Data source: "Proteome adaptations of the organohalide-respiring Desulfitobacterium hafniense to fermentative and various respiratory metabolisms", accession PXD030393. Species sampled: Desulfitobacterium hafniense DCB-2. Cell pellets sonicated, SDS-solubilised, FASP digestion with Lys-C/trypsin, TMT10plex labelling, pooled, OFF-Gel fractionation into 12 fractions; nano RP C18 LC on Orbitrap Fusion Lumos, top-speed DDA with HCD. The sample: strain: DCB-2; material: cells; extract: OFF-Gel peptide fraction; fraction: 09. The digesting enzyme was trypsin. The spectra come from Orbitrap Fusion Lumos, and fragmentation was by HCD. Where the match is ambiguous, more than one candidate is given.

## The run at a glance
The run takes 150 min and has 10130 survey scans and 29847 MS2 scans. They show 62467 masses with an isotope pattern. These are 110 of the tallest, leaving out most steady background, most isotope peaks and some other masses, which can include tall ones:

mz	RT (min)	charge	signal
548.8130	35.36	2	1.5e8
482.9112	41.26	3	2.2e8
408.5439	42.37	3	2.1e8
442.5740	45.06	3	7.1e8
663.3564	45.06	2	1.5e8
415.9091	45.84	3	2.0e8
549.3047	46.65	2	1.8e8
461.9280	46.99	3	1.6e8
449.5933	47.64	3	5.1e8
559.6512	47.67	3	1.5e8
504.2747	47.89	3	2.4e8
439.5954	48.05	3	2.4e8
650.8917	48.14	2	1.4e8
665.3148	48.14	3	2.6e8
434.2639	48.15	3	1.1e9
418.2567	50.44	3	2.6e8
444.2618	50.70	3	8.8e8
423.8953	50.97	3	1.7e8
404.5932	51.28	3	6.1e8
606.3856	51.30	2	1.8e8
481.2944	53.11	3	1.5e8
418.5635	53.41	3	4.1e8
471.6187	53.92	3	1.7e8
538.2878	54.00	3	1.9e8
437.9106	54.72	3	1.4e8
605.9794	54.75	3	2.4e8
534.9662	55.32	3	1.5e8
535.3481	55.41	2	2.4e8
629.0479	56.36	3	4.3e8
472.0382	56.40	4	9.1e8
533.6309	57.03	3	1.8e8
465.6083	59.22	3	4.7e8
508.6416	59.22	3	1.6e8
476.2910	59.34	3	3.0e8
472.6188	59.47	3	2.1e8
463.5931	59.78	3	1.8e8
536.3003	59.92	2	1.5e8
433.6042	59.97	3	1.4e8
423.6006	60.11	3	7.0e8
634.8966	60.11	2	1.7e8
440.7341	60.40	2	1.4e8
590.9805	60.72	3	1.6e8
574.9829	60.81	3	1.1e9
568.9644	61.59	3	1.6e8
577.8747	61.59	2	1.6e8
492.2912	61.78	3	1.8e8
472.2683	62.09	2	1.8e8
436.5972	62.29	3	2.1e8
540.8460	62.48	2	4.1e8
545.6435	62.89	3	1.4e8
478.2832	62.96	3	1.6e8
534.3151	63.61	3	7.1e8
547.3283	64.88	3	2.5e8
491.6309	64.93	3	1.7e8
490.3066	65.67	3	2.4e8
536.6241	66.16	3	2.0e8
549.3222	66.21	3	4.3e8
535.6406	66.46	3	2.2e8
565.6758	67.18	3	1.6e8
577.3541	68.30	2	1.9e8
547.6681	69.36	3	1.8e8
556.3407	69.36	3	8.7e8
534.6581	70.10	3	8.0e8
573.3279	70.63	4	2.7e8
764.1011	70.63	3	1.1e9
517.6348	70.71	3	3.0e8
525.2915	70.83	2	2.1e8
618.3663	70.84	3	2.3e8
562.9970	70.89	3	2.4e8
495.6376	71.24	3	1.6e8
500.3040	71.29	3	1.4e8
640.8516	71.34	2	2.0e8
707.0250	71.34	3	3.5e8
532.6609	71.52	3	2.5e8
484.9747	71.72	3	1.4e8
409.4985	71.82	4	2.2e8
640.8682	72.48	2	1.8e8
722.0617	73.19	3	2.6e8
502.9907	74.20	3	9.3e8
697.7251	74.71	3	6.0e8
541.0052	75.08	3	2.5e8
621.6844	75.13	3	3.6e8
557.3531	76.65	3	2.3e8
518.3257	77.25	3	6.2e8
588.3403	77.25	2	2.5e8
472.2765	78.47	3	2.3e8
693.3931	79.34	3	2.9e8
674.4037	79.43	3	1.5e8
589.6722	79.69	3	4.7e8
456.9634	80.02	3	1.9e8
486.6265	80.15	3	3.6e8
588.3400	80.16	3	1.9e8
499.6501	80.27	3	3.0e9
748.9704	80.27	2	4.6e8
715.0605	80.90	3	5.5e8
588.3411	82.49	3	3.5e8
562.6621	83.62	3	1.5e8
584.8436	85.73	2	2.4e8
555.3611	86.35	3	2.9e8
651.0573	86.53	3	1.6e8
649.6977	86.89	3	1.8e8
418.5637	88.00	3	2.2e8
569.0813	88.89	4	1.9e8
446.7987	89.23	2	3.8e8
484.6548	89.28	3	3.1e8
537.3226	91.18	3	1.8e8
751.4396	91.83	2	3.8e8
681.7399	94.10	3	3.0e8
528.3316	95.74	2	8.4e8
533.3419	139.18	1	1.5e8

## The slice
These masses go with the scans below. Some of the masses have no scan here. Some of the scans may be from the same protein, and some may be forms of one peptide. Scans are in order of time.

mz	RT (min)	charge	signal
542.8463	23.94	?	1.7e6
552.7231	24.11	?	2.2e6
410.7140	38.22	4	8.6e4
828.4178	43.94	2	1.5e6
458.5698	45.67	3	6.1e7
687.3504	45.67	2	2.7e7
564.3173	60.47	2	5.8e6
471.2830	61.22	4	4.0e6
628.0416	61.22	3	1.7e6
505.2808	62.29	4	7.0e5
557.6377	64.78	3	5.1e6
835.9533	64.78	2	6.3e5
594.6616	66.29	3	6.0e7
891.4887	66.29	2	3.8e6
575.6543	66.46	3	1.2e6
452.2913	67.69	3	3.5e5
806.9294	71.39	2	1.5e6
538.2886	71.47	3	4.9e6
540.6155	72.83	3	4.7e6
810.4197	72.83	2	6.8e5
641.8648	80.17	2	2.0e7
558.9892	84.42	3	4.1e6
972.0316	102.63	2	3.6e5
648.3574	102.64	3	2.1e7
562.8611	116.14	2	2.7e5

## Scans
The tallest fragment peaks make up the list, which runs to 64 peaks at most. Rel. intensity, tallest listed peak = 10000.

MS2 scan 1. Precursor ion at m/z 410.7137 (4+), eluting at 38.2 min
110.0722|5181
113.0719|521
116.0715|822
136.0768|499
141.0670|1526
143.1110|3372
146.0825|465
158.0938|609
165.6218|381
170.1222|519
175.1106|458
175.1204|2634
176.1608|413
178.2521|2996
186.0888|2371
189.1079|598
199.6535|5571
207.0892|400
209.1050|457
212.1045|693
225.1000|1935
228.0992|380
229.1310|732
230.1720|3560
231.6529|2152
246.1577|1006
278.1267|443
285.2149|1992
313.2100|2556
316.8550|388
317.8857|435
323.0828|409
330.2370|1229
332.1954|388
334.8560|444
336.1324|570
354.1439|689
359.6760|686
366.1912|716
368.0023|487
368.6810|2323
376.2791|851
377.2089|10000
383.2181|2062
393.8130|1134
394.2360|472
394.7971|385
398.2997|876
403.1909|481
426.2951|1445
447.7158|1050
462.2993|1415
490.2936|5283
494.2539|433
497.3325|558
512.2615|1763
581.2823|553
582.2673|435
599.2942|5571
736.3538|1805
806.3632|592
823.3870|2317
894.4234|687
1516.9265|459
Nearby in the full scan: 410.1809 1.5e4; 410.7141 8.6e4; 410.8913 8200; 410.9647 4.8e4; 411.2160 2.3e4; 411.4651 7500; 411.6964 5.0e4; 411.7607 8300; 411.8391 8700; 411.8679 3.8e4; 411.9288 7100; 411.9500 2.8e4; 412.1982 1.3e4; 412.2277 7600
Shortlist:
  [TMT6plex]-M[Oxidation]IAGGAASHSEHAR | 99%
Protein: Carbon monoxide dehydrogenase (Dhaf_2798, B8FXA3)
Interpreted peaks:
377.21: b(1)
599.29: y(5)
490.29: b(2)
110.07: immonium H
230.17: cleaved tag
175.12: y(1)
186.09: int(AGG)
368.68: y(6)^2
823.39: y(7)
383.22: y(3)
225.10: int(SH)
736.35: y(6)
512.26: y(4)
426.30: b(2)-64
462.30: a(2)
447.72: y(8)^2
246.16: y(2)
229.13: y(2)-17
366.19: y(3)-17
354.14: int(HSE)
894.42: y(8)
359.68: y(6)-18^2
158.09: y(1)-17
806.36: y(7)-17
336.13: int(HSE-18)
497.33: b(3)-64
581.28: y(5)-18
403.19: y(7)-18^2
209.11: int(HA)
582.27: y(5)-17
494.25: y(4)-18
207.09: int(SH-18)

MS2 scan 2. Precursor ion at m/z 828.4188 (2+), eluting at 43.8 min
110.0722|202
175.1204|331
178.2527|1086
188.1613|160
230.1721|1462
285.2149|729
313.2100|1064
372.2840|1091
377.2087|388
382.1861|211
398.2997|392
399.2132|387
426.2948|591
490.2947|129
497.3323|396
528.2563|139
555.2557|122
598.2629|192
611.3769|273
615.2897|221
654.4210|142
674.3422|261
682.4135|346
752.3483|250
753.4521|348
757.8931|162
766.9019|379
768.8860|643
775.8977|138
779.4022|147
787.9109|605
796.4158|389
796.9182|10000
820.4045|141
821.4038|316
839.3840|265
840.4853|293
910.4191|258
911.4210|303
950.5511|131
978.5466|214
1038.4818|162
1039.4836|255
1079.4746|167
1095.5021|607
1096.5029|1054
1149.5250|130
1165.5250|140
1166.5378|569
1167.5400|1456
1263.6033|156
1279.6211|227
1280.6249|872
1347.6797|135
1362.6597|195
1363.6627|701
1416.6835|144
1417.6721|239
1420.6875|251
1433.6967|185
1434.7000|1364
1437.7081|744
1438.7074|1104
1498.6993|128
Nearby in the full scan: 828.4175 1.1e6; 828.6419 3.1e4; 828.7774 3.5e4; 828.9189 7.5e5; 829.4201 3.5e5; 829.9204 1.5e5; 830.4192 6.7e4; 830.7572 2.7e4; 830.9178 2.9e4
Shortlist:
  [TMT6plex]-M[Oxidation]IAGGAASHSEH[Oxidation]AR | 40%
Protein: Carbon monoxide dehydrogenase (Dhaf_2798, B8FXA3), if the peptide is right
Interpreted peaks:
230.17: cleaved tag
1095.50: y(11)
426.29: b(2)-64
1166.54: y(12)
497.33: b(3)-64
796.42: prec-64^2
377.21: b(1)
399.21: y(3)
753.45: b(7)-64
682.41: b(6)-64
175.12: y(1)
840.49: b(8)-64
611.38: b(5)-64
839.38: y(7)
910.42: y(8)
752.35: y(6)
1279.62: y(13)
615.29: y(5)
382.19: y(3)-17
110.07: immonium H
598.26: y(5)-17
1038.48: y(10)
528.26: y(4)
490.29: b(2)

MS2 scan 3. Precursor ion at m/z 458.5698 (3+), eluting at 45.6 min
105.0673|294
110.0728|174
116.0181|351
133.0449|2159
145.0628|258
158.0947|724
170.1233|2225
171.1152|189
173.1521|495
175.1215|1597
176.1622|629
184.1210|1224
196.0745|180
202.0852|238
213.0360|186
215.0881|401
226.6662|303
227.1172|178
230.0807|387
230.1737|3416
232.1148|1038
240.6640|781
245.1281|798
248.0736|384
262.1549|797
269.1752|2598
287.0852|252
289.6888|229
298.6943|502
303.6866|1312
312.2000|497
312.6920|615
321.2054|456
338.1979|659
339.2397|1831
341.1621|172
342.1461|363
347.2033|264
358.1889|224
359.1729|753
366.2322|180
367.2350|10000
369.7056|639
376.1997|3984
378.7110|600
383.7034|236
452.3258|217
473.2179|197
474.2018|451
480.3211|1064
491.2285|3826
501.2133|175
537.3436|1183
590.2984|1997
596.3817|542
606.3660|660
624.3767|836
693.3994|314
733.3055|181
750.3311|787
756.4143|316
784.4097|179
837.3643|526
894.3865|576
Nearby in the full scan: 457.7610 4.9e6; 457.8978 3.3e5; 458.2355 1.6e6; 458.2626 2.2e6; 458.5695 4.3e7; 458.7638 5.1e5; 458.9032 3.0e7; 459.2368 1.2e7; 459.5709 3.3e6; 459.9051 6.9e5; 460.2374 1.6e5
Shortlist:
  [TMT6plex]-HLGSC[Carbamidomethyl]VDNSR | 99%
Protein: Carbon monoxide dehydrogenase (Dhaf_2798, B8FXA3)
Interpreted peaks:
367.24: b(1)
376.20: y(3)
491.23: y(4)
230.17: cleaved tag
269.18: b(3)^2
133.04: immonium C(cam)
590.30: y(5)
339.24: a(1)
175.12: y(1)
303.69: b(4)-18^2
184.12: b(1)^2
537.34: b(3)
480.32: b(2)
624.38: b(4)
245.13: y(2)-17
262.15: y(2)
750.33: y(6)
240.66: b(2)^2
359.17: y(3)-17
158.09: y(1)-17
606.37: b(4)-18
312.69: b(4)^2
894.39: y(8)
596.38: a(4)
837.36: y(7)
474.20: y(4)-17
230.08: int(DN)
248.07: int(SC[Carbamidomethyl])
756.41: a(5)
145.06: int(GS)
202.09: int(NS)
383.70: b(5)-18^2
358.19: y(3)-18
452.33: a(2)
473.22: y(4)-18
171.12: int(LG)
733.31: y(6)-17
784.41: b(5)
110.07: immonium H

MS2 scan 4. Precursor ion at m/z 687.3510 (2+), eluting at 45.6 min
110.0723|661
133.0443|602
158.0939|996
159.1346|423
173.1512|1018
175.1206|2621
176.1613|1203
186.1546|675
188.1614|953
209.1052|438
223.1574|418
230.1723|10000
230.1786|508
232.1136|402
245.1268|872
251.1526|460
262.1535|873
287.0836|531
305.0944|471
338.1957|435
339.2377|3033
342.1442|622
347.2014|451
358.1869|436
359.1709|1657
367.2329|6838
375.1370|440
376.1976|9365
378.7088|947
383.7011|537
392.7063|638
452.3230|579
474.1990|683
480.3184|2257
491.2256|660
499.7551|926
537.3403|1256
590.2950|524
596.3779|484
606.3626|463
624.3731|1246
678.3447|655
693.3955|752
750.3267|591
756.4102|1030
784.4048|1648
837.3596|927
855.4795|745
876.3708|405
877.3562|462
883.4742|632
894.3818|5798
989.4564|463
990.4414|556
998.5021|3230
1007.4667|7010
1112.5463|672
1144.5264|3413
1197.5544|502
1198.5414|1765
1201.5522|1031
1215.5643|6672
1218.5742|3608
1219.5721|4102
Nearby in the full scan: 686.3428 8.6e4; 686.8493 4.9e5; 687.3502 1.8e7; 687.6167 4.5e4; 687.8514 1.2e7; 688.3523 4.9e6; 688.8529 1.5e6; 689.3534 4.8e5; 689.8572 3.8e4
The same neutral mass as scan 3, at another charge and at about the same time. Shared peaks include scan 3's y(1), y(2), y(3), y(4), y(5), y(6), y(7) and y(8).
Shortlist:
  [TMT6plex]-HLGSC[Carbamidomethyl]VDNSR | 99%
Protein: Carbon monoxide dehydrogenase (Dhaf_2798, B8FXA3)
Interpreted peaks:
230.17: cleaved tag
376.20: y(3)
1007.47: y(9)
367.23: b(1)
894.38: y(8)
998.50: b(7)
339.24: a(1)
175.12: y(1)
480.32: b(2)
359.17: y(3)-17
784.40: b(5)
537.34: b(3)
624.37: b(4)
756.41: a(5)
158.09: y(1)-17
837.36: y(7)
499.76: b(7)^2
262.15: y(2)
245.13: y(2)-17
855.48: a(6)
474.20: y(4)-17
1112.55: b(8)
110.07: immonium H
491.23: y(4)
678.34: prec-18^2
392.71: b(5)^2
883.47: b(6)
133.04: immonium C(cam)
750.33: y(6)
452.32: a(2)
990.44: y(9)-17
383.70: b(5)-18^2
287.08: int(GSC[Carbamidomethyl]-18)
590.30: y(5)
596.38: a(4)
305.09: int(GSC[Carbamidomethyl])
606.36: b(4)-18
989.46: y(9)-18
877.36: y(8)-17
375.14: int(C[Carbamidomethyl]VD)
358.19: y(3)-18
876.37: y(8)-18

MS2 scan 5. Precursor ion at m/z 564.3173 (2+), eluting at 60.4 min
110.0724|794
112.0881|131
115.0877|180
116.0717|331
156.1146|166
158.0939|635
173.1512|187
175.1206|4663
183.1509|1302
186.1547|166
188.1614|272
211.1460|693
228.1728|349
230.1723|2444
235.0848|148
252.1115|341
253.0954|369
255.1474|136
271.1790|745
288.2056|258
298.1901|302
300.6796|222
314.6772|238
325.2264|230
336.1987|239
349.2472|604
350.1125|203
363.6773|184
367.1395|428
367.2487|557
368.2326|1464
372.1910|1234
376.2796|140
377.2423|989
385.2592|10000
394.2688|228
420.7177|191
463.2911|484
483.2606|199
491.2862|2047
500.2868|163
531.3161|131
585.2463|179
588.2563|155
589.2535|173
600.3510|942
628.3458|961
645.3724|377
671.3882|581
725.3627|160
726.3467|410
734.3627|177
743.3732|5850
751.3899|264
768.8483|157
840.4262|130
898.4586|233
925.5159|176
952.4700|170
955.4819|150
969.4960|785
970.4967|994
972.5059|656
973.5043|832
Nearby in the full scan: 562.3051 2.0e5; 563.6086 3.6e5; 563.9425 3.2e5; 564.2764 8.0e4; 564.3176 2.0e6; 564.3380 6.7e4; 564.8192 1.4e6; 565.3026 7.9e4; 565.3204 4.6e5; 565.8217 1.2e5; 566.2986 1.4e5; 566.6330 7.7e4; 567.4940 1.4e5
Shortlist:
  [TMT6plex]-FNHDPLR | 99%
Protein: SsrA-binding protein (smpB, B8FXV6)
Interpreted peaks:
385.26: y(3)
743.37: b(4)
175.12: y(1)
230.17: cleaved tag
491.29: b(2)
368.23: y(3)-17
183.15: int(PL-28)
372.19: b(4)^2
377.24: b(1)
628.35: b(3)
600.35: a(3)
110.07: immonium H
271.18: y(2)-17
211.15: int(PL)
158.09: y(1)-17
349.25: a(1)
367.25: y(3)-18
463.29: a(2)
367.14: int(NHD)
726.35: b(4)-17
253.10: int(HD)
252.11: int(NH)
751.39: y(6)
288.21: y(2)
483.26: y(4)-17
420.72: b(5)^2
363.68: b(4)-17^2
734.36: y(6)-17
500.29: y(4)
725.36: b(4)-18
112.09: immonium R-17
840.43: b(5)

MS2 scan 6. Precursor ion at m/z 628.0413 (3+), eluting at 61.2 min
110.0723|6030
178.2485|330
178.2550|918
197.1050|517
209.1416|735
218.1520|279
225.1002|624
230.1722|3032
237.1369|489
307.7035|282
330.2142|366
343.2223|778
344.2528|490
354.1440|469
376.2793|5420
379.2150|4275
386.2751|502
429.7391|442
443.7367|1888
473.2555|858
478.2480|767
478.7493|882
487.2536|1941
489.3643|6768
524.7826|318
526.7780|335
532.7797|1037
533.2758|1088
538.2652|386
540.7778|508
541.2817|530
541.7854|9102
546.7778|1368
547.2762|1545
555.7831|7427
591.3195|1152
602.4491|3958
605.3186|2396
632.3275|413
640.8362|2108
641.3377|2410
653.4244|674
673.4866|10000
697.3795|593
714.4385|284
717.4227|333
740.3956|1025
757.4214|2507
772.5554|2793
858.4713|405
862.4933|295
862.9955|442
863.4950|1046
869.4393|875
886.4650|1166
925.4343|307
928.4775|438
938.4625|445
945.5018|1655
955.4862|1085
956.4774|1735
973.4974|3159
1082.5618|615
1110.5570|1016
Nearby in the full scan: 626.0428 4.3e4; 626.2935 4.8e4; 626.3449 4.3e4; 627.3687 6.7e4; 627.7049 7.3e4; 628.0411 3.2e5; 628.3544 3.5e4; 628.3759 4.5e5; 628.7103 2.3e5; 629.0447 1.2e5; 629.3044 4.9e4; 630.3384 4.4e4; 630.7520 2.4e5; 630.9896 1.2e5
Shortlist:
  [TMT6plex]-RQQDESHVAILK[TMT6plex] | 99%
Protein: Carbon monoxide dehydrogenase (Dhaf_2798, B8FXA3)
Interpreted peaks:
673.49: y(4)
555.78: b(7)^2
489.36: y(2)
110.07: immonium H
376.28: y(1)
379.22: b(4)^2
602.45: y(3)
973.50: b(6)
230.17: cleaved tag
772.56: y(5)
757.42: b(4)
641.34: b(9)^2 iso1
605.32: b(8)^2
640.84: b(9)^2
487.25: b(6)^2
443.74: b(5)^2
956.48: b(6)-17
945.50: a(6)
547.28: b(7)-18^2 iso1
546.78: b(7)-18^2
886.47: b(5)
955.49: b(6)-18
740.40: b(4)-17
1110.56: b(7)
478.75: b(6)-18^2 iso1
869.44: b(5)-17
478.25: b(6)-18^2
209.14: int(HV-28)
225.10: int(SH)
1082.56: a(7)
697.38: b(10)^2
197.11: int(SH-28)
386.28: b(1)
237.14: int(HV)
354.14: int(ESH)
632.33: b(9)-17^2
858.47: a(5)

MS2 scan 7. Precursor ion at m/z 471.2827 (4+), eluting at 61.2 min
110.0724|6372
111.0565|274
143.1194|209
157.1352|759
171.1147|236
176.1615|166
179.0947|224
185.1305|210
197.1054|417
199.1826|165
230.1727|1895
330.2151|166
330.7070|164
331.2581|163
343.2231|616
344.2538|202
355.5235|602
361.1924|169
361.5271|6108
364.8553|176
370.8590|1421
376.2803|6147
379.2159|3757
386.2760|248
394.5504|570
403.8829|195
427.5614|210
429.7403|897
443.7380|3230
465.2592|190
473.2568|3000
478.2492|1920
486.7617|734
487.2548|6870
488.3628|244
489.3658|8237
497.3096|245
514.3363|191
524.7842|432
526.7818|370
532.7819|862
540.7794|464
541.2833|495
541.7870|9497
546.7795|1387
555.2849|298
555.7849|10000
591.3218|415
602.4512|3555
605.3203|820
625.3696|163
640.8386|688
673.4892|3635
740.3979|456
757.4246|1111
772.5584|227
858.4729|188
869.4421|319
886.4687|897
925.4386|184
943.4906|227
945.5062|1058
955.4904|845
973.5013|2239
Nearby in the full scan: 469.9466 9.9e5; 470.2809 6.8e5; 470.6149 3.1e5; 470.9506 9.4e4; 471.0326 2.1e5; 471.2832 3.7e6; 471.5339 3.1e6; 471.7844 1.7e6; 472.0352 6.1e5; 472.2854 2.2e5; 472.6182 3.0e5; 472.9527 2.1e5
Same neutral mass as scan 6, at another charge and at about the same time. Recurring here: that scan's b(7)^2, b(8)^2, b(9)^2, y(1), y(2), y(3), y(4) and y(5).
Shortlist:
  [TMT6plex]-RQQDESHVAILK[TMT6plex] | 99%
Protein: Carbon monoxide dehydrogenase (Dhaf_2798, B8FXA3)
Interpreted peaks:
555.78: b(7)^2
489.37: y(2)
487.25: b(6)^2
110.07: immonium H
376.28: y(1)
379.22: b(4)^2
673.49: y(4)
602.45: y(3)
443.74: b(5)^2
973.50: b(6)
478.25: b(6)-18^2
230.17: cleaved tag
370.86: b(7)^3
546.78: b(7)-18^2
757.42: b(4)
945.51: a(6)
886.47: b(5)
955.49: b(6)-18
605.32: b(8)^2
157.14: int(AI-28)
640.84: b(9)^2
740.40: b(4)-17
869.44: b(5)-17
386.28: b(1)
497.31: b(2)-17
171.11: int(VA)
772.56: y(5)
185.13: int(AI)
427.56: b(9)^3
143.12: int(VA-28)
403.88: b(8)^3
514.34: b(2)
465.26: b(10)^3
858.47: a(5)
625.37: b(3)-17

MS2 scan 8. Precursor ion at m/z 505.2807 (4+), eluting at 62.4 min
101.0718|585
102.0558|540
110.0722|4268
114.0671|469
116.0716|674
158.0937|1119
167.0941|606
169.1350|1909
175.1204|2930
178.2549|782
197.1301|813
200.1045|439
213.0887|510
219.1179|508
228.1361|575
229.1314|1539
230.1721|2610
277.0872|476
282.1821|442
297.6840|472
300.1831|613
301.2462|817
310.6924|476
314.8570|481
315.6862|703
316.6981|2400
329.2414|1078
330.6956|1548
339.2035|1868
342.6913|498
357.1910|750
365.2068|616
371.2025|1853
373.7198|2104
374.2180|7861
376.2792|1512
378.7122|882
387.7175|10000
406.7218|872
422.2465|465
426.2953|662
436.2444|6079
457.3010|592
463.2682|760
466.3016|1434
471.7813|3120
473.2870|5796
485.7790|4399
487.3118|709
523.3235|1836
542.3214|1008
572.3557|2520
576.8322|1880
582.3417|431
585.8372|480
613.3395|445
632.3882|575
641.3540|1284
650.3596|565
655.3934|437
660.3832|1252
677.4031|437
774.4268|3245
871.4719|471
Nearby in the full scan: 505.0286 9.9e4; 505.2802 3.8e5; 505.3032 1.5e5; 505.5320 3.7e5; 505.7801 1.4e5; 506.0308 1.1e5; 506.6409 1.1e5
Shortlist:
  [TMT6plex]-VHGHNPVLSEM[Oxidation]VVGAAR | 99%
Protein: Carbon monoxide dehydrogenase (Dhaf_2798, B8FXA3)
Interpreted peaks:
387.72: b(5)^2
374.22: y(4)
436.24: b(6)^2
473.29: y(5)
485.78: b(7)^2
110.07: immonium H
774.43: b(5)
175.12: y(1)
230.17: cleaved tag
572.36: y(6)
169.14: int(PV-28)
576.83: b(9)-18^2
523.32: b(3)
330.70: b(4)^2
229.13: y(2)-17
466.30: b(2)
641.35: b(10)-18^2
660.38: b(4)
158.09: y(1)-17
329.24: b(1)
542.32: b(8)^2
378.71: b(5)-18^2
301.25: a(1)
197.13: int(PV)
357.19: y(4)-17
632.39: a(4)
228.14: int(VGA)
650.36: b(10)^2
102.06: immonium E
585.84: b(9)^2
277.09: int(EM[Oxidation])
871.47: y(9)-64
200.10: int(GAA)
655.39: y(7)-64

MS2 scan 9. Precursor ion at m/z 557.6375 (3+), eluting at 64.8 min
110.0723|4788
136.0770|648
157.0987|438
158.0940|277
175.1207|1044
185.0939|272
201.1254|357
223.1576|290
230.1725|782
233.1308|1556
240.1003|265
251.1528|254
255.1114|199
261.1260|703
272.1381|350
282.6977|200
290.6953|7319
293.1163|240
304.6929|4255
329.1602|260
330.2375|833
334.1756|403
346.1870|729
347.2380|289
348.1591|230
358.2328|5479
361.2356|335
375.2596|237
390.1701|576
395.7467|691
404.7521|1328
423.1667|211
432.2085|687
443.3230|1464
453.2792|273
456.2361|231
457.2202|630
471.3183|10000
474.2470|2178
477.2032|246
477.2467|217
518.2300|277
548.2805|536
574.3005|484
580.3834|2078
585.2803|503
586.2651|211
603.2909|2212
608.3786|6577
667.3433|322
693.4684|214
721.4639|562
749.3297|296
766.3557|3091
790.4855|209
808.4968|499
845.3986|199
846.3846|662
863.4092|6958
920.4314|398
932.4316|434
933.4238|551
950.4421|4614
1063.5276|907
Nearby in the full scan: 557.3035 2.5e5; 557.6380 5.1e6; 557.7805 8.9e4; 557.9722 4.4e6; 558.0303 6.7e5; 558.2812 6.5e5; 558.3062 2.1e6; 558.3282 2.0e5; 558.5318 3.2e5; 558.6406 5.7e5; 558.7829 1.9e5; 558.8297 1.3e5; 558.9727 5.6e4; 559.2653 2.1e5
Shortlist:
  [TMT6plex]-QLHISPYEQGNR | 99%
Protein: SsrA-binding protein (smpB, B8FXV6)
Interpreted peaks:
471.32: b(2)
863.41: y(7)
608.38: b(3)
358.23: b(1)
110.07: immonium H
950.44: y(8)
304.69: b(3)^2
766.36: y(6)
603.29: y(5)
474.25: y(4)
580.38: a(3)
233.13: int(PY-28)
443.32: a(2)
404.75: b(5)^2
175.12: y(1)
1063.53: y(9)
330.24: a(1)
230.17: cleaved tag
346.19: y(3)
261.13: int(PY)
395.75: b(5)-18^2
432.21: y(7)^2
846.38: y(7)-17
136.08: immonium Y
457.22: y(4)-17
390.17: int(PYE)
721.46: b(4)
933.42: y(8)-17
585.28: y(5)-18
808.50: b(5)
157.10: int(SP-28)
932.43: y(8)-18
201.13: int(IS)
272.14: y(2)-17
361.24: b(4)^2
749.33: y(6)-17
223.16: int(LH-28)
158.09: y(1)-17
518.23: int(PYEQ)
453.28: b(6)^2
185.09: int(SP)
329.16: y(3)-17
251.15: int(LH)
477.20: int(SPYE)
293.12: int(YE)
456.24: y(4)-18
348.16: int(SPY)
693.47: a(4)
586.27: y(5)-17
790.49: b(5)-18
845.40: y(7)-18

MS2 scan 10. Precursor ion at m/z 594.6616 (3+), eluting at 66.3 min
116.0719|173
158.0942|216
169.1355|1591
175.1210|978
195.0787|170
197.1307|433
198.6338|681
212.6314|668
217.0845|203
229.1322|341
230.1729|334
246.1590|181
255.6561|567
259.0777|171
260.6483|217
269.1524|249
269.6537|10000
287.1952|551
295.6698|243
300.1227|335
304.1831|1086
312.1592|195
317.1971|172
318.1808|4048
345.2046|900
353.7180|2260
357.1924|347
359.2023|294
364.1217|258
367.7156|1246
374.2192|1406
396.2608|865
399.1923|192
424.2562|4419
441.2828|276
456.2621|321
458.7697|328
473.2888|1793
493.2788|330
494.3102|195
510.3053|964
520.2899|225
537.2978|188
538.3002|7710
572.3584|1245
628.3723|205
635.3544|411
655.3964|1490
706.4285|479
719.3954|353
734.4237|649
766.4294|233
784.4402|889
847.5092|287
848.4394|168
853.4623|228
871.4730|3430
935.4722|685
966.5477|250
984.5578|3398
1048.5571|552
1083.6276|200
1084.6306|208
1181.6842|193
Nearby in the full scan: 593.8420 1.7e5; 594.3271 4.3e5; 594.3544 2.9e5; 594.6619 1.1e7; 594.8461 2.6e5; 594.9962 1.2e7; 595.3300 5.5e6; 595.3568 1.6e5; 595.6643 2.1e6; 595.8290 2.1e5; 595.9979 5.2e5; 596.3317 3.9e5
Against scan 8, the neutral mass is about 236.13 Da lighter. Recurring here: that scan's y(1), y(4), y(5) and y(6). Moved by the same mass, divided by the ion's charge: that scan's b(3) to 287.20 (b(1) here), b(4) to 424.26 (b(2) here), b(4)^2 to 212.63 (b(2)^2 here), b(5) to 538.30 (b(3) here), b(5)^2 to 269.65 (b(3)^2 here).
Shortlist:
  [TMT6plex]-GHNPVLSEM[Oxidation]VVGAAR | 99%
Protein: Carbon monoxide dehydrogenase (Dhaf_2798, B8FXA3)
Interpreted peaks:
269.65: b(3)^2
538.30: b(3)
424.26: b(2)
318.18: b(4)^2
871.47: y(9)-64
984.56: y(10)-64
473.29: y(5)
169.14: int(PV-28)
655.40: y(7)-64
374.22: y(4)
367.72: b(5)^2
572.36: y(6)
175.12: y(1)
510.31: a(3)
784.44: y(8)-64
396.26: a(2)
935.47: y(9)
212.63: b(2)^2
734.42: b(5)
1048.56: y(10)
287.20: b(1)
706.43: a(5)
197.13: int(PV)
635.35: b(4)
719.40: y(7)
357.19: y(4)-17
229.13: y(2)-17
230.17: cleaved tag
458.77: b(7)-18^2
456.26: y(5)-17
359.20: b(5)-17^2
847.51: b(6)
364.12: int(SEM[Oxidation])
520.29: b(3)-18
260.65: b(3)-18^2
158.09: y(1)-17
1084.63: y(11)-64 iso1
217.08: int(SE)
1083.63: y(11)-64
246.16: y(2)
317.20: y(3)
848.44: y(8)

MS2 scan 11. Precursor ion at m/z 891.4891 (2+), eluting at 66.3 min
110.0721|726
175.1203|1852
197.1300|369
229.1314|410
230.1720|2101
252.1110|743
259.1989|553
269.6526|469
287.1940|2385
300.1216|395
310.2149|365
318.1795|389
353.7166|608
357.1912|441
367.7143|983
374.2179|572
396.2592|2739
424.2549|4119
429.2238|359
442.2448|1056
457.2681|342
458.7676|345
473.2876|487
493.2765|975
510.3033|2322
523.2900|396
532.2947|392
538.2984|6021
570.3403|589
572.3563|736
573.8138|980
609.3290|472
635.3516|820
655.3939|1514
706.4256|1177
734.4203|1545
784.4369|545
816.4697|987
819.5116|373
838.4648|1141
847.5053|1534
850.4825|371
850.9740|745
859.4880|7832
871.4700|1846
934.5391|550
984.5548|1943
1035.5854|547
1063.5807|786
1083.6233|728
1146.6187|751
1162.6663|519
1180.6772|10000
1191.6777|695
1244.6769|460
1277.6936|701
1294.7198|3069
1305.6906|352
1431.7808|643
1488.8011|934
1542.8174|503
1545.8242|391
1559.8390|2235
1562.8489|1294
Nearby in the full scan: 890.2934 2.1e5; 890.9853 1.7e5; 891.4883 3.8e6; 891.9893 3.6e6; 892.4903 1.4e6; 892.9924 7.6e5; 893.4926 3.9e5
Same neutral mass as scan 10, in a different charge state and at about the same time. Recurring here: that scan's b(3), b(4), b(5), b(6), y(1), y(4), y(5) and y(6).
Shortlist:
  [TMT6plex]-GHNPVLSEM[Oxidation]VVGAAR | 99%
Protein: Carbon monoxide dehydrogenase (Dhaf_2798, B8FXA3)
Interpreted peaks:
1180.68: y(12)-64
859.49: prec-64^2
538.30: b(3)
424.25: b(2)
1294.72: y(13)-64
396.26: a(2)
287.19: b(1)
510.30: a(3)
230.17: cleaved tag
984.55: y(10)-64
175.12: y(1)
871.47: y(9)-64
734.42: b(5)
847.51: b(6)
655.39: y(7)-64
706.43: a(5)
635.35: b(4)
1063.58: b(8)
1146.62: b(9)-64
572.36: y(6)
1083.62: y(11)-64
110.07: immonium H
1431.78: y(14)-64
374.22: y(4)
259.20: a(1)
934.54: b(7)
1035.59: a(8)
784.44: y(8)-64
473.29: y(5)
1244.68: y(12)
357.19: y(4)-17
229.13: y(2)-17
523.29: b(8)-18^2
532.29: b(8)^2
819.51: a(6)
310.21: int(PVL)
458.77: b(7)-18^2

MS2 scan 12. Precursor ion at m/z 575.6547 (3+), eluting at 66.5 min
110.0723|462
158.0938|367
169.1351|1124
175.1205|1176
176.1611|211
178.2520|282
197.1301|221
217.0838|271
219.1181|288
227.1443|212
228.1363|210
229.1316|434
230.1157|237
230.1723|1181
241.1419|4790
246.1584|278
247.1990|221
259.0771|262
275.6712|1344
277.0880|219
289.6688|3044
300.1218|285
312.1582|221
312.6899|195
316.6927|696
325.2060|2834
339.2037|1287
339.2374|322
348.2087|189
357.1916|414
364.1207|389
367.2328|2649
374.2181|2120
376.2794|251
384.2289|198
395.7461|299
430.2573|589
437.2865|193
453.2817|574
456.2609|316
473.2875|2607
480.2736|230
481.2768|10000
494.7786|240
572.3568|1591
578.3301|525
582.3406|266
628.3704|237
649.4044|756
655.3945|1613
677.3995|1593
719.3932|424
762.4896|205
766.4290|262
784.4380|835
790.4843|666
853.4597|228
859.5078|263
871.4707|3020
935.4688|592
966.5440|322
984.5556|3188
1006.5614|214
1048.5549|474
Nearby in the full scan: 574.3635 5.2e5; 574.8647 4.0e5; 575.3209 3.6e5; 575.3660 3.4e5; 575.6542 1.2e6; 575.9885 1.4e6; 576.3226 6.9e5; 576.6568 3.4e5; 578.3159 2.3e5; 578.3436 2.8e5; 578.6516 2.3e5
Against scan 10, the neutral mass is about 57.02 Da lighter. Shared peaks include that scan's y(1), y(2), y(4), y(5), y(6), y(7), y(9) and y(10). Shifted by that mass, divided by the ion's charge: that scan's b(2) to 367.23 (b(1) here), b(3) to 481.28 (b(2) here), b(3)^2 to 241.14 (b(2)^2 here), b(4) to 578.33 (b(3) here), b(4)^2 to 289.67 (b(3)^2 here).
Shortlist:
  [TMT6plex]-HNPVLSEM[Oxidation]VVGAAR | 99%
Protein: Carbon monoxide dehydrogenase (Dhaf_2798, B8FXA3)
Interpreted peaks:
481.28: b(2)
241.14: b(2)^2
984.56: y(10)-64
289.67: b(3)^2
871.47: y(9)-64
367.23: b(1)
473.29: y(5)
374.22: y(4)
655.39: y(7)-64
677.40: b(4)
572.36: y(6)
339.20: b(4)^2
230.17: cleaved tag
175.12: y(1)
169.14: int(PV-28)
784.44: y(8)-64
649.40: a(4)
790.48: b(5)
935.47: y(9)
430.26: b(6)-18^2
453.28: a(2)
578.33: b(3)
1048.55: y(10)
110.07: immonium H
229.13: y(2)-17
719.39: y(7)
357.19: y(4)-17
364.12: int(SEM[Oxidation])
158.09: y(1)-17
339.24: a(1)
456.26: y(5)-17
395.75: b(5)^2
246.16: y(2)
217.08: int(SE)
859.51: b(6)-18
259.08: int(EM[Oxidation]-18)
494.78: b(7)-18^2
197.13: int(PV)
277.09: int(EM[Oxidation])
1006.56: b(7)
228.14: int(VGA)
762.49: a(5)

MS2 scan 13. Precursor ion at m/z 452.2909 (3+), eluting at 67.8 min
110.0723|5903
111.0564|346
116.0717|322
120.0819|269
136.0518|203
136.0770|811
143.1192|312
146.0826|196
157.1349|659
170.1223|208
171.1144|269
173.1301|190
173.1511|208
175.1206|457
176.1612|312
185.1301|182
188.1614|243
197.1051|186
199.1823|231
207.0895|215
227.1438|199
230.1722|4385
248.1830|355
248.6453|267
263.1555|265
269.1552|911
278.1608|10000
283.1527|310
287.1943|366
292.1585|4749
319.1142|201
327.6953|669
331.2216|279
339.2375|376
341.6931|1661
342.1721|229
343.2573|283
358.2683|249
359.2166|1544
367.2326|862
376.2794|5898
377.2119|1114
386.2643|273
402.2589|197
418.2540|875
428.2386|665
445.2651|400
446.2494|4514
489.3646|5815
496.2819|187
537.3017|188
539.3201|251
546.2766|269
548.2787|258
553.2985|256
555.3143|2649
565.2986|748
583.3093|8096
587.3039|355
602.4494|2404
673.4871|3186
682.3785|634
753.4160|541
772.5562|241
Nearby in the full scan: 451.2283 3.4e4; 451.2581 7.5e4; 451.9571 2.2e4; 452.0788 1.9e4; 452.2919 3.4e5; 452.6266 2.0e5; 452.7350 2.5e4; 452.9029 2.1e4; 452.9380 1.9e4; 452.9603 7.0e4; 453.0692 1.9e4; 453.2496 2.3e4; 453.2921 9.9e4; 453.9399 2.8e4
Against scan 7, the neutral mass is about 527.25 Da lighter. Shared peaks include that scan's y(1), y(2), y(3), y(4) and y(5). Moved by the same mass, divided by the ion's charge: scan 7's b(5) to 359.22 (b(1) here), b(6) to 446.25 (b(2) here), b(7)^2 to 292.16 (b(3)^2 here), b(8)^2 to 341.69 (b(4)^2 here), b(9)^2 to 377.21 (b(5)^2 here).
Shortlist:
  [TMT6plex]-ESHVAILK[TMT6plex] | 99%
Protein: Carbon monoxide dehydrogenase (Dhaf_2798, B8FXA3)
Interpreted peaks:
583.31: b(3)
110.07: immonium H
376.28: y(1)
489.36: y(2)
292.16: b(3)^2
446.25: b(2)
230.17: cleaved tag
673.49: y(4)
555.31: a(3)
602.45: y(3)
341.69: b(4)^2
359.22: b(1)
377.21: b(5)^2
418.25: a(2)
565.30: b(3)-18
428.24: b(2)-18
157.13: int(AI-28)
682.38: b(4)
753.42: b(5)
143.12: int(VA-28)
283.15: b(3)-18^2
331.22: a(1)
171.11: int(VA)
358.27: y(1)-18
772.56: y(5)
185.13: int(AI)

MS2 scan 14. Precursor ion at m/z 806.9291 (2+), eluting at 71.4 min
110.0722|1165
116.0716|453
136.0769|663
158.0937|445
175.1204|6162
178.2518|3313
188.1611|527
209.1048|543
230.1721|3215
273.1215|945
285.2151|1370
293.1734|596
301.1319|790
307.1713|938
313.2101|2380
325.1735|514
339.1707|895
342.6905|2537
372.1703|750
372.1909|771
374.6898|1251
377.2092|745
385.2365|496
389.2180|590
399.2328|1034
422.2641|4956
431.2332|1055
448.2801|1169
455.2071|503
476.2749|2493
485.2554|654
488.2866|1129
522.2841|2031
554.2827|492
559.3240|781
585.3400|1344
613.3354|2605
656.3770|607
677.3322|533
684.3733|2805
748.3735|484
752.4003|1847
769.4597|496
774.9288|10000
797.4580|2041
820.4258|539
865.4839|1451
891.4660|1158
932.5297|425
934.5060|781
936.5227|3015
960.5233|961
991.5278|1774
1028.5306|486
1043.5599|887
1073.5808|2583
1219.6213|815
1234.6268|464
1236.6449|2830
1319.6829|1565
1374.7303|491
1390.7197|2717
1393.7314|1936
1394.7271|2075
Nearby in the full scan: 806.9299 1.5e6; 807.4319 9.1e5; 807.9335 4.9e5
Shortlist:
  [TMT6plex]-M[Oxidation]YHAIYTVVDR | 99%
Protein: Nitrogen regulatory protein P-II (Dhaf_1144, B8G0Y8)
Interpreted peaks:
774.93: prec-64^2
175.12: y(1)
230.17: cleaved tag
936.52: y(8)
1236.64: y(10)
684.37: b(4)-64
613.34: b(3)-64
1073.58: y(9)
476.27: b(2)-64
797.46: b(5)-64
752.40: y(6)
865.48: y(7)
110.07: immonium H
488.29: y(4)
431.23: b(5)^2
960.52: b(6)-64
273.12: y(2)-17
1219.62: y(10)-17
372.19: y(3)-17
372.17: int(YHA)
377.21: b(1)
136.08: immonium Y
485.26: int(YHAI)
389.22: y(3)
677.33: b(3)
554.28: b(7)-18^2
1374.73: b(10)-64
748.37: b(4)
158.09: y(1)-17

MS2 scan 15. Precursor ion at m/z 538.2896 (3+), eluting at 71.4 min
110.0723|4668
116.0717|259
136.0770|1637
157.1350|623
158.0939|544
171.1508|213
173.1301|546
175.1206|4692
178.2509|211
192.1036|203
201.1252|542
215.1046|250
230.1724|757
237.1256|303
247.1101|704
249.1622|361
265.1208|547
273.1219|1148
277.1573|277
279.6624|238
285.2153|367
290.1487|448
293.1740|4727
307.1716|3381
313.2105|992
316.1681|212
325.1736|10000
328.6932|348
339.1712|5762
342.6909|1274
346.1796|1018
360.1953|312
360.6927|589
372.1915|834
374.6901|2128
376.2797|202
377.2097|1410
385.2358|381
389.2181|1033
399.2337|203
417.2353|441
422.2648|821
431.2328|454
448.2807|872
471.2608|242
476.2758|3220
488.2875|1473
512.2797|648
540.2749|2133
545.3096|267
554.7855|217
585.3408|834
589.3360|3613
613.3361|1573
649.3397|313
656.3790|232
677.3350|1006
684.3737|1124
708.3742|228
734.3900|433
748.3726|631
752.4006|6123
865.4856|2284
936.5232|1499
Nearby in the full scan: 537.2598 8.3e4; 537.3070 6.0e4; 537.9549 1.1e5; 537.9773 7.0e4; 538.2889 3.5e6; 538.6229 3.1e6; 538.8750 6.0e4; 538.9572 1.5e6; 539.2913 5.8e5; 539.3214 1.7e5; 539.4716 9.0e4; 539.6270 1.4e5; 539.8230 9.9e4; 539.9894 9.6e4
Same neutral mass as scan 14, in a different charge state and at about the same time. Recurring here: that scan's b(4), b(5)^2, y(1), y(3), y(4), y(6), y(7) and y(8).
Shortlist:
  [TMT6plex]-M[Oxidation]YHAIYTVVDR | 99%
Protein: Nitrogen regulatory protein P-II (Dhaf_1144, B8G0Y8)
Interpreted peaks:
752.40: y(6)
339.17: b(3)^2
175.12: y(1)
110.07: immonium H
589.34: y(5)
476.28: b(2)-64
865.49: y(7)
540.27: b(2)
374.69: b(4)^2
136.08: immonium Y
613.34: b(3)-64
936.52: y(8)
488.29: y(4)
377.21: b(1)
273.12: y(2)-17
684.37: b(4)-64
389.22: y(3)
677.34: b(3)
372.19: y(3)-17
230.17: cleaved tag
247.11: int(YT-18)
512.28: a(2)
748.37: b(4)
265.12: int(YT)
173.13: int(TV-28)
158.09: y(1)-17
201.13: int(TV)
431.23: b(5)^2
290.15: y(2)
734.39: y(6)-18
249.16: int(IY-28)
649.34: a(3)
237.13: int(YT-28)
277.16: int(IY)
215.10: int(VD)
471.26: y(4)-17

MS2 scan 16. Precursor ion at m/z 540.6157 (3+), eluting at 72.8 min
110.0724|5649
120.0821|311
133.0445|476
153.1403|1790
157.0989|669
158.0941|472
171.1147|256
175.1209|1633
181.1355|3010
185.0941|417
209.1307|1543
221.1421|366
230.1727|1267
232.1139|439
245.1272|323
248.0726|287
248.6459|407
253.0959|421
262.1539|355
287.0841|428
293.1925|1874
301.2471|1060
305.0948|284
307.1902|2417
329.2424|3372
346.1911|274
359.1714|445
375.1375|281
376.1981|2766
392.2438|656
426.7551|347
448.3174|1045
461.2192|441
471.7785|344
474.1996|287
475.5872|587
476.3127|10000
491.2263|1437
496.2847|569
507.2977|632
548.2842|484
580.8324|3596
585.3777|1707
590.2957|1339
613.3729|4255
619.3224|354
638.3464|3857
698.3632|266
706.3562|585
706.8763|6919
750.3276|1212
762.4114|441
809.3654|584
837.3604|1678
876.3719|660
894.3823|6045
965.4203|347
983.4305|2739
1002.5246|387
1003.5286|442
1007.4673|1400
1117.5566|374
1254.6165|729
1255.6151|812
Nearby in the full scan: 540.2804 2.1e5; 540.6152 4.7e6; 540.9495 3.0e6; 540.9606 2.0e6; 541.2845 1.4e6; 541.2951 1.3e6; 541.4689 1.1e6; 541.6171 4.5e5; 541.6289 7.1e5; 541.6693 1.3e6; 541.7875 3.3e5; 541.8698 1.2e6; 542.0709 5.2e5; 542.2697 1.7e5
Against scan 3, this peptide measures about 246.14 Da heavier. Shared peaks include that scan's y(1), y(2), y(3), y(4), y(5), y(6), y(7) and y(8). Shifted by that mass, divided by the ion's charge: that scan's b(1) to 613.37 (b(3) here), b(1)^2 to 307.19 (b(3)^2 here), b(3)^2 to 392.24 (b(5)^2 here).
Shortlist:
  [TMT6plex]-VFHLGSC[Carbamidomethyl]VDNSR | 99%
Protein: Carbon monoxide dehydrogenase (Dhaf_2798, B8FXA3)
Interpreted peaks:
476.31: b(2)
894.38: y(8)
110.07: immonium H
613.37: b(3)
329.24: b(1)
376.20: y(3)
307.19: b(3)^2
585.38: a(3)
837.36: y(7)
175.12: y(1)
491.23: y(4)
1007.47: y(9)
590.30: y(5)
230.17: cleaved tag
750.33: y(6)
301.25: a(1)
448.32: a(2)
876.37: y(8)-18
392.24: b(5)^2
133.04: immonium C(cam)
158.09: y(1)-17
359.17: y(3)-17
287.08: int(GSC[Carbamidomethyl]-18)
262.15: y(2)
426.76: b(6)-18^2
245.13: y(2)-17
120.08: immonium F
474.20: y(4)-17
248.07: int(SC[Carbamidomethyl])
305.09: int(GSC[Carbamidomethyl])
375.14: int(C[Carbamidomethyl]VD)
171.11: int(LG)

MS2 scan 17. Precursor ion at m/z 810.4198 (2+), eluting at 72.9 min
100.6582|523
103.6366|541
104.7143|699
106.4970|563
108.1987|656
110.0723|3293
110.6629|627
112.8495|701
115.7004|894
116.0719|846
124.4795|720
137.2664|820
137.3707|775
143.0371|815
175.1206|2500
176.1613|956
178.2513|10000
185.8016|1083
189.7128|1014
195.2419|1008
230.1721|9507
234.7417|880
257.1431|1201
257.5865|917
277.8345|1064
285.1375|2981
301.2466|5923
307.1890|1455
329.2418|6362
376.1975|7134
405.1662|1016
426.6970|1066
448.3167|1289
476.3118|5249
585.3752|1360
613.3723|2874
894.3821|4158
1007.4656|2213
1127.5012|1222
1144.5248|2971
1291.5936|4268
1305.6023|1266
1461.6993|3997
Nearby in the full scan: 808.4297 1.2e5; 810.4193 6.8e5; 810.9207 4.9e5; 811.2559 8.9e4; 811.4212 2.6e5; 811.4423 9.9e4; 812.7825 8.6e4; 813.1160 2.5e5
Same neutral mass as scan 16, in a different charge state and at about the same time. The peaks in common include that scan's b(1), b(2), b(3), y(1), y(3), y(8) and y(9).
Shortlist:
  [TMT6plex]-VFHLGSC[Carbamidomethyl]VDNSR | 99%
Protein: Carbon monoxide dehydrogenase (Dhaf_2798, B8FXA3)
Interpreted peaks:
230.17: cleaved tag
376.20: y(3)
329.24: b(1)
301.25: a(1)
476.31: b(2)
1291.59: y(11)
894.38: y(8)
110.07: immonium H
285.14: int(FH)
1144.52: y(10)
613.37: b(3)
175.12: y(1)
1007.47: y(9)
585.38: a(3)
448.32: a(2)
1127.50: y(10)-17
257.14: int(FH-28)

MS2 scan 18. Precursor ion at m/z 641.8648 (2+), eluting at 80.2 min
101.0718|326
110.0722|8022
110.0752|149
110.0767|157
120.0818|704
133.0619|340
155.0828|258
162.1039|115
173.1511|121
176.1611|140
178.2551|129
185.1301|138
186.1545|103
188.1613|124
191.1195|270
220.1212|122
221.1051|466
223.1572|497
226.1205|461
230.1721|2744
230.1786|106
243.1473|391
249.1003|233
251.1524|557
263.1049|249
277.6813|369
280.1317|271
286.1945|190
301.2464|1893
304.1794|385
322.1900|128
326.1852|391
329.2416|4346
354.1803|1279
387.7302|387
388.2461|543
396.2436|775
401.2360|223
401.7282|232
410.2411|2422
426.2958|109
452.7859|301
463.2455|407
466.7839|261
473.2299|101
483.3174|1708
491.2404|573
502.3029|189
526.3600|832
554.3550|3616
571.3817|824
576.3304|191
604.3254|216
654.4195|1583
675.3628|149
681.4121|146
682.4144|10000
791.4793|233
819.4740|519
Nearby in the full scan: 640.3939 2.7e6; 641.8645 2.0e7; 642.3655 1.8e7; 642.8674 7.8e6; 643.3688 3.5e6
Shortlist:
  [TMT6plex]-VPGAQHLAFN | 99%
Protein: Carbon monoxide dehydrogenase (Dhaf_2798, B8FXA3)
Interpreted peaks:
682.41: b(5)
110.07: immonium H
329.24: b(1)
554.36: b(4)
230.17: cleaved tag
410.24: b(6)^2
301.25: a(1)
483.32: b(3)
654.42: a(5)
354.18: int(PGAQ)
526.36: a(4)
120.08: immonium F
491.24: int(PGAQH)
251.15: int(HL)
819.47: b(6)
223.16: int(HL-28)
226.12: int(PGA)
133.06: y(1)
101.07: immonium Q
280.13: y(2)
466.78: b(7)^2
155.08: int(PG)
263.10: y(2)-17
791.48: a(6)
401.73: b(6)-17^2
401.24: b(6)-18^2
604.33: int(PGAQHL)
502.30: b(8)^2
185.13: int(LA)
322.19: int(HLA)
426.30: b(2)

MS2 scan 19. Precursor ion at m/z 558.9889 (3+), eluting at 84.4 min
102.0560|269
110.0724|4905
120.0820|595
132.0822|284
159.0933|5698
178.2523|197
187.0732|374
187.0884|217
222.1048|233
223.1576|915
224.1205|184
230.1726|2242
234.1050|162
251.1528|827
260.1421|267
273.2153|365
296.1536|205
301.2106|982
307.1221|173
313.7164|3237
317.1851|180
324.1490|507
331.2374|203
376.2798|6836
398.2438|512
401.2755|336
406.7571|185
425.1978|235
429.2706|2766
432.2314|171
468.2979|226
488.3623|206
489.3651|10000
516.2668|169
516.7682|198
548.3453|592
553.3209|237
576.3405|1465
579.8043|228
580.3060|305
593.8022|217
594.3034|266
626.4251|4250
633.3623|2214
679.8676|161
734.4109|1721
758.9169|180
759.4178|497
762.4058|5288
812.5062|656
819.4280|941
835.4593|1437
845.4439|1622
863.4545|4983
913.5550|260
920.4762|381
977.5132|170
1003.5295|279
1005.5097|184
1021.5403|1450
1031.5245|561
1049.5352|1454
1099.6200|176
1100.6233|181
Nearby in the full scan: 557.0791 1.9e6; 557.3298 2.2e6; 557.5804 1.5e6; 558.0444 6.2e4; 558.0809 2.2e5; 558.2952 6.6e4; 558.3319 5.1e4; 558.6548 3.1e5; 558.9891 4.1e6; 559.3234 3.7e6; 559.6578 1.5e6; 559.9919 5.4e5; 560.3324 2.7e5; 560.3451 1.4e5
Shortlist:
  [TMT6plex]-AQFGETWHLK[TMT6plex] | 99%
Protein: PAS modulated sigma54 specific transcriptional regulator, Fis family (Dhaf_2866, B8FXH0)
Interpreted peaks:
489.37: y(2)
376.28: y(1)
159.09: immonium W
762.41: b(5)
863.45: b(6)
110.07: immonium H
626.43: y(3)
313.72: y(3)^2
429.27: b(2)
230.17: cleaved tag
633.36: b(4)
734.41: a(5)
845.44: b(6)-18
576.34: b(3)
1049.54: b(7)
1021.54: a(7)
835.46: a(6)
301.21: b(1)
223.16: int(HL-28)
251.15: int(HL)
812.51: y(4)
120.08: immonium F
548.35: a(3)
1031.52: b(7)-18
398.24: y(4)-17^2
324.15: int(WH)
187.07: int(GE)
273.22: a(1)
401.28: a(2)
102.06: immonium E
594.30: b(8)^2 iso1
913.56: y(5)
425.20: int(TWH)
593.80: b(8)^2
296.15: int(WH-28)
406.76: y(4)^2
1100.62: y(7) iso1
1099.62: y(7)

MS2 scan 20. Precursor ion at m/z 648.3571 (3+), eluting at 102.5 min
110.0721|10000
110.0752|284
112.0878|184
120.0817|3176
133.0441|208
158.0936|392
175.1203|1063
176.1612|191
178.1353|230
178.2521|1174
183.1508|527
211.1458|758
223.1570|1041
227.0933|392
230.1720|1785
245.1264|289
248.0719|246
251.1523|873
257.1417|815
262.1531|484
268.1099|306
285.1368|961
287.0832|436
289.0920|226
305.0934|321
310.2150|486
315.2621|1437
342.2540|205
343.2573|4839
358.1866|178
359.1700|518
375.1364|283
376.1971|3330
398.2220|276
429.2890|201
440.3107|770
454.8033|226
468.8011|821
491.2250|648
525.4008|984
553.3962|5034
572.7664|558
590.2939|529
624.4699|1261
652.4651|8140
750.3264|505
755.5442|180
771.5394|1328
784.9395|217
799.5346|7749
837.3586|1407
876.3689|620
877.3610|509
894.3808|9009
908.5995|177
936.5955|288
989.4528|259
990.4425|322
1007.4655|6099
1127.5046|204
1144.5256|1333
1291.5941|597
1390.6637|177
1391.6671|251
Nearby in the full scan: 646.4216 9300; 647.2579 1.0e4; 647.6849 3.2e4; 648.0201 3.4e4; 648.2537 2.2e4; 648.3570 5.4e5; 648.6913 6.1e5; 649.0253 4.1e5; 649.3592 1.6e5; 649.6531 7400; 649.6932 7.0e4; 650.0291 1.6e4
Compared with scan 16, this peptide measures about 323.22 Da heavier. The peaks in common include that scan's y(2), y(3), y(4), y(5), y(6), y(7), y(8) and y(9). Shifted by that mass, divided by the ion's charge: scan 16's b(1) to 652.47 (b(4) here), b(2) to 799.53 (b(5) here), b(3) to 936.60 (b(6) here), b(3)^2 to 468.80 (b(6)^2 here).
Shortlist:
  [TMT6plex]-LPLVFHLGSC[Carbamidomethyl]VDNSR | 99%
Protein: Carbon monoxide dehydrogenase (Dhaf_2798, B8FXA3)
Interpreted peaks:
110.07: immonium H
894.38: y(8)
652.47: b(4)
799.53: b(5)
1007.47: y(9)
553.40: b(3)
343.26: b(1)
376.20: y(3)
120.08: immonium F
230.17: cleaved tag
315.26: a(1)
837.36: y(7)
1144.53: y(10)
771.54: a(5)
624.47: a(4)
175.12: y(1)
223.16: int(HL-28)
525.40: a(3)
285.14: int(FH)
251.15: int(HL)
468.80: b(6)^2
257.14: int(FH-28)
440.31: b(2)
211.15: int(PL)
491.23: y(4)
876.37: y(8)-18
1291.59: y(11)
572.77: y(10)^2
590.29: y(5)
183.15: int(PL-28)
359.17: y(3)-17
877.36: y(8)-17
750.33: y(6)
310.22: int(PLV)
262.15: y(2)
287.08: int(GSC[Carbamidomethyl]-18)
158.09: y(1)-17
990.44: y(9)-17
305.09: int(GSC[Carbamidomethyl])
245.13: y(2)-17
936.60: b(6)
375.14: int(C[Carbamidomethyl]VD)
398.22: int(FHL)
989.45: y(9)-18
1391.67: y(12) iso1
248.07: int(SC[Carbamidomethyl])
133.04: immonium C(cam)
1127.50: y(10)-17
112.09: immonium R-17
358.19: y(3)-18
908.60: a(6)
1390.66: y(12)

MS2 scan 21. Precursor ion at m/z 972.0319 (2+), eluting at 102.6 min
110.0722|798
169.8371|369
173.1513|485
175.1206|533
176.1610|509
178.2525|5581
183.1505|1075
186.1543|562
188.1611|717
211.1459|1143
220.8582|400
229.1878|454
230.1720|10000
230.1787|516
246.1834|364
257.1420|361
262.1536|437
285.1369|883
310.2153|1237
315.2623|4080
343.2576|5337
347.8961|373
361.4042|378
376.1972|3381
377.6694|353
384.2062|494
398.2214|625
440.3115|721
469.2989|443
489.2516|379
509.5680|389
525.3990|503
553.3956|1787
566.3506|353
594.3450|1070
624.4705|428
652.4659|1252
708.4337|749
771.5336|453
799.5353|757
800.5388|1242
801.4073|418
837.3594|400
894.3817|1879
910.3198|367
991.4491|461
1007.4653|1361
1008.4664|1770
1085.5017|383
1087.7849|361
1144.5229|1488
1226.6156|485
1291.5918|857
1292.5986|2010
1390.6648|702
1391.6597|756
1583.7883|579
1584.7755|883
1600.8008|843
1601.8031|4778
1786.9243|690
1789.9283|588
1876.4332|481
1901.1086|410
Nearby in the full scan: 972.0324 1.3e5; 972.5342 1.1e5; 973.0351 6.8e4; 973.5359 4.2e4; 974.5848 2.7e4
The same neutral mass as scan 20, at another charge and at about the same time. The peaks in common include scan 20's y(2), y(3), y(7), y(8), y(9), y(10), y(11) and y(12).
Shortlist:
  [TMT6plex]-LPLVFHLGSC[Carbamidomethyl]VDNSR | 99%
Protein: Carbon monoxide dehydrogenase (Dhaf_2798, B8FXA3)
Interpreted peaks:
230.17: cleaved tag
343.26: b(1)
315.26: a(1)
376.20: y(3)
894.38: y(8)
553.40: b(3)
1144.52: y(10)
1007.47: y(9)
652.47: b(4)
310.22: int(PLV)
594.35: int(PLVFH)
1291.59: y(11)
1600.80: y(14)
110.07: immonium H
799.54: b(5)
1391.66: y(12) iso1
440.31: b(2)
1390.66: y(12)
398.22: int(FHL)
1583.79: y(14)-17
175.12: y(1)
525.40: a(3)
384.21: int(VFH)
262.15: y(2)
624.47: a(4)
837.36: y(7)

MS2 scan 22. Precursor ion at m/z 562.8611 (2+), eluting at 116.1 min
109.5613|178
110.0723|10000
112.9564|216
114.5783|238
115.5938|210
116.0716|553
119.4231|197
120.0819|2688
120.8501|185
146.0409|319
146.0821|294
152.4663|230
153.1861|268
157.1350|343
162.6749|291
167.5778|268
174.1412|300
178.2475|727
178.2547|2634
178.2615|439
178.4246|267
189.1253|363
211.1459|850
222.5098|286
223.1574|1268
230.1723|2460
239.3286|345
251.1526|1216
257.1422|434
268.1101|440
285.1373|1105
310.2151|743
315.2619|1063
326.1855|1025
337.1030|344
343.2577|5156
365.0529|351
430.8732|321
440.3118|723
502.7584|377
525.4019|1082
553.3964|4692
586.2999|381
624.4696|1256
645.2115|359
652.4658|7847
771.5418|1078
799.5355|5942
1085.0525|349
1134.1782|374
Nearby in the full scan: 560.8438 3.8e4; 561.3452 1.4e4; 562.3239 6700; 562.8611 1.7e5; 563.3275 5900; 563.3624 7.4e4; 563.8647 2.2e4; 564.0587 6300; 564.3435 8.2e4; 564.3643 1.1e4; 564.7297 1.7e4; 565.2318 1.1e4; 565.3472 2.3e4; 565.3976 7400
Relative to scan 21, the neutral mass is about 818.34 Da lighter. Shared peaks include scan 21's b(1), b(2), b(3), b(4) and b(5). Moved by the same mass: scan 21's y(9) to 189.13 (y(2) here), y(10) to 326.19 (y(3) here).
Shortlist:
  [TMT6plex]-LPLVFHLG | 95%
Protein: Carbon monoxide dehydrogenase (Dhaf_2798, B8FXA3)
Interpreted peaks:
110.07: immonium H
652.47: b(4)
799.54: b(5)
343.26: b(1)
553.40: b(3)
120.08: immonium F
230.17: cleaved tag
223.16: int(HL-28)
624.47: a(4)
251.15: int(HL)
285.14: int(FH)
525.40: a(3)
771.54: a(5)
315.26: a(1)
326.19: y(3)
211.15: int(PL)
310.22: int(PLV)
440.31: b(2)
257.14: int(FH-28)
189.13: y(2)

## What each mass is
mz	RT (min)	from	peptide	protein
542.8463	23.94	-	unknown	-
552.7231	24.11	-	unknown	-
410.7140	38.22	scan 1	[TMT6plex]-M[Oxidation]IAGGAASHSEHAR	Carbon monoxide dehydrogenase (B8FXA3)
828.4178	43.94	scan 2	[TMT6plex]-M[Oxidation]IAGGAASHSEH[Oxidation]AR (only a guess)	Carbon monoxide dehydrogenase (B8FXA3), if the peptide is right
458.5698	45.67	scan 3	[TMT6plex]-HLGSC[Carbamidomethyl]VDNSR	Carbon monoxide dehydrogenase (B8FXA3)
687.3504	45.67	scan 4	[TMT6plex]-HLGSC[Carbamidomethyl]VDNSR	Carbon monoxide dehydrogenase (B8FXA3)
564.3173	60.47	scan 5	[TMT6plex]-FNHDPLR	smpB
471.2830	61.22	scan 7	[TMT6plex]-RQQDESHVAILK[TMT6plex]	Carbon monoxide dehydrogenase (B8FXA3)
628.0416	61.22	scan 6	[TMT6plex]-RQQDESHVAILK[TMT6plex]	Carbon monoxide dehydrogenase (B8FXA3)
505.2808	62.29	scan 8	[TMT6plex]-VHGHNPVLSEM[Oxidation]VVGAAR	Carbon monoxide dehydrogenase (B8FXA3)
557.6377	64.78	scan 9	[TMT6plex]-QLHISPYEQGNR	smpB
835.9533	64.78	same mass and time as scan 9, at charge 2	[TMT6plex]-QLHISPYEQGNR	smpB
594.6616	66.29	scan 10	[TMT6plex]-GHNPVLSEM[Oxidation]VVGAAR	Carbon monoxide dehydrogenase (B8FXA3)
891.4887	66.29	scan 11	[TMT6plex]-GHNPVLSEM[Oxidation]VVGAAR	Carbon monoxide dehydrogenase (B8FXA3)
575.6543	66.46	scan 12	[TMT6plex]-HNPVLSEM[Oxidation]VVGAAR	Carbon monoxide dehydrogenase (B8FXA3)
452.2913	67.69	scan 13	[TMT6plex]-ESHVAILK[TMT6plex]	Carbon monoxide dehydrogenase (B8FXA3)
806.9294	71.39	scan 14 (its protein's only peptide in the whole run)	[TMT6plex]-M[Oxidation]YHAIYTVVDR	Nitrogen regulatory protein P-II (B8G0Y8) (rests on one peptide)
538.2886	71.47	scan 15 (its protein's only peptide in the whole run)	[TMT6plex]-M[Oxidation]YHAIYTVVDR	Nitrogen regulatory protein P-II (B8G0Y8) (rests on one peptide)
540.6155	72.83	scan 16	[TMT6plex]-VFHLGSC[Carbamidomethyl]VDNSR	Carbon monoxide dehydrogenase (B8FXA3)
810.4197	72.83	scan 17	[TMT6plex]-VFHLGSC[Carbamidomethyl]VDNSR	Carbon monoxide dehydrogenase (B8FXA3)
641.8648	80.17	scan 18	[TMT6plex]-VPGAQHLAFN	Carbon monoxide dehydrogenase (B8FXA3)
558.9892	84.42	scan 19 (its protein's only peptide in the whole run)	[TMT6plex]-AQFGETWHLK[TMT6plex]	PAS modulated sigma54 specific transcriptional regulator, Fis family (B8FXH0) (rests on one peptide)
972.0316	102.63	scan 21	[TMT6plex]-LPLVFHLGSC[Carbamidomethyl]VDNSR	Carbon monoxide dehydrogenase (B8FXA3)
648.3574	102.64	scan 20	[TMT6plex]-LPLVFHLGSC[Carbamidomethyl]VDNSR	Carbon monoxide dehydrogenase (B8FXA3)
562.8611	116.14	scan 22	[TMT6plex]-LPLVFHLG	Carbon monoxide dehydrogenase (B8FXA3)

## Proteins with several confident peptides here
- Scans 1, 3, 4, 6, 7, 8, 10, 11, 12, 13, 16, 17, 18, 20, 21 and 22: 11 peptides of Carbon monoxide dehydrogenase (Dhaf_2798, B8FXA3). These scans cover residues 105-118, 279-295, 379-388, 472-483 and 539-553 of its 672 residues. Scan 2 may belong here too.
- Scans 5 and 9: 2 peptides of SsrA-binding protein (smpB, B8FXV6). These scans cover residues 62-80 of its 156 residues.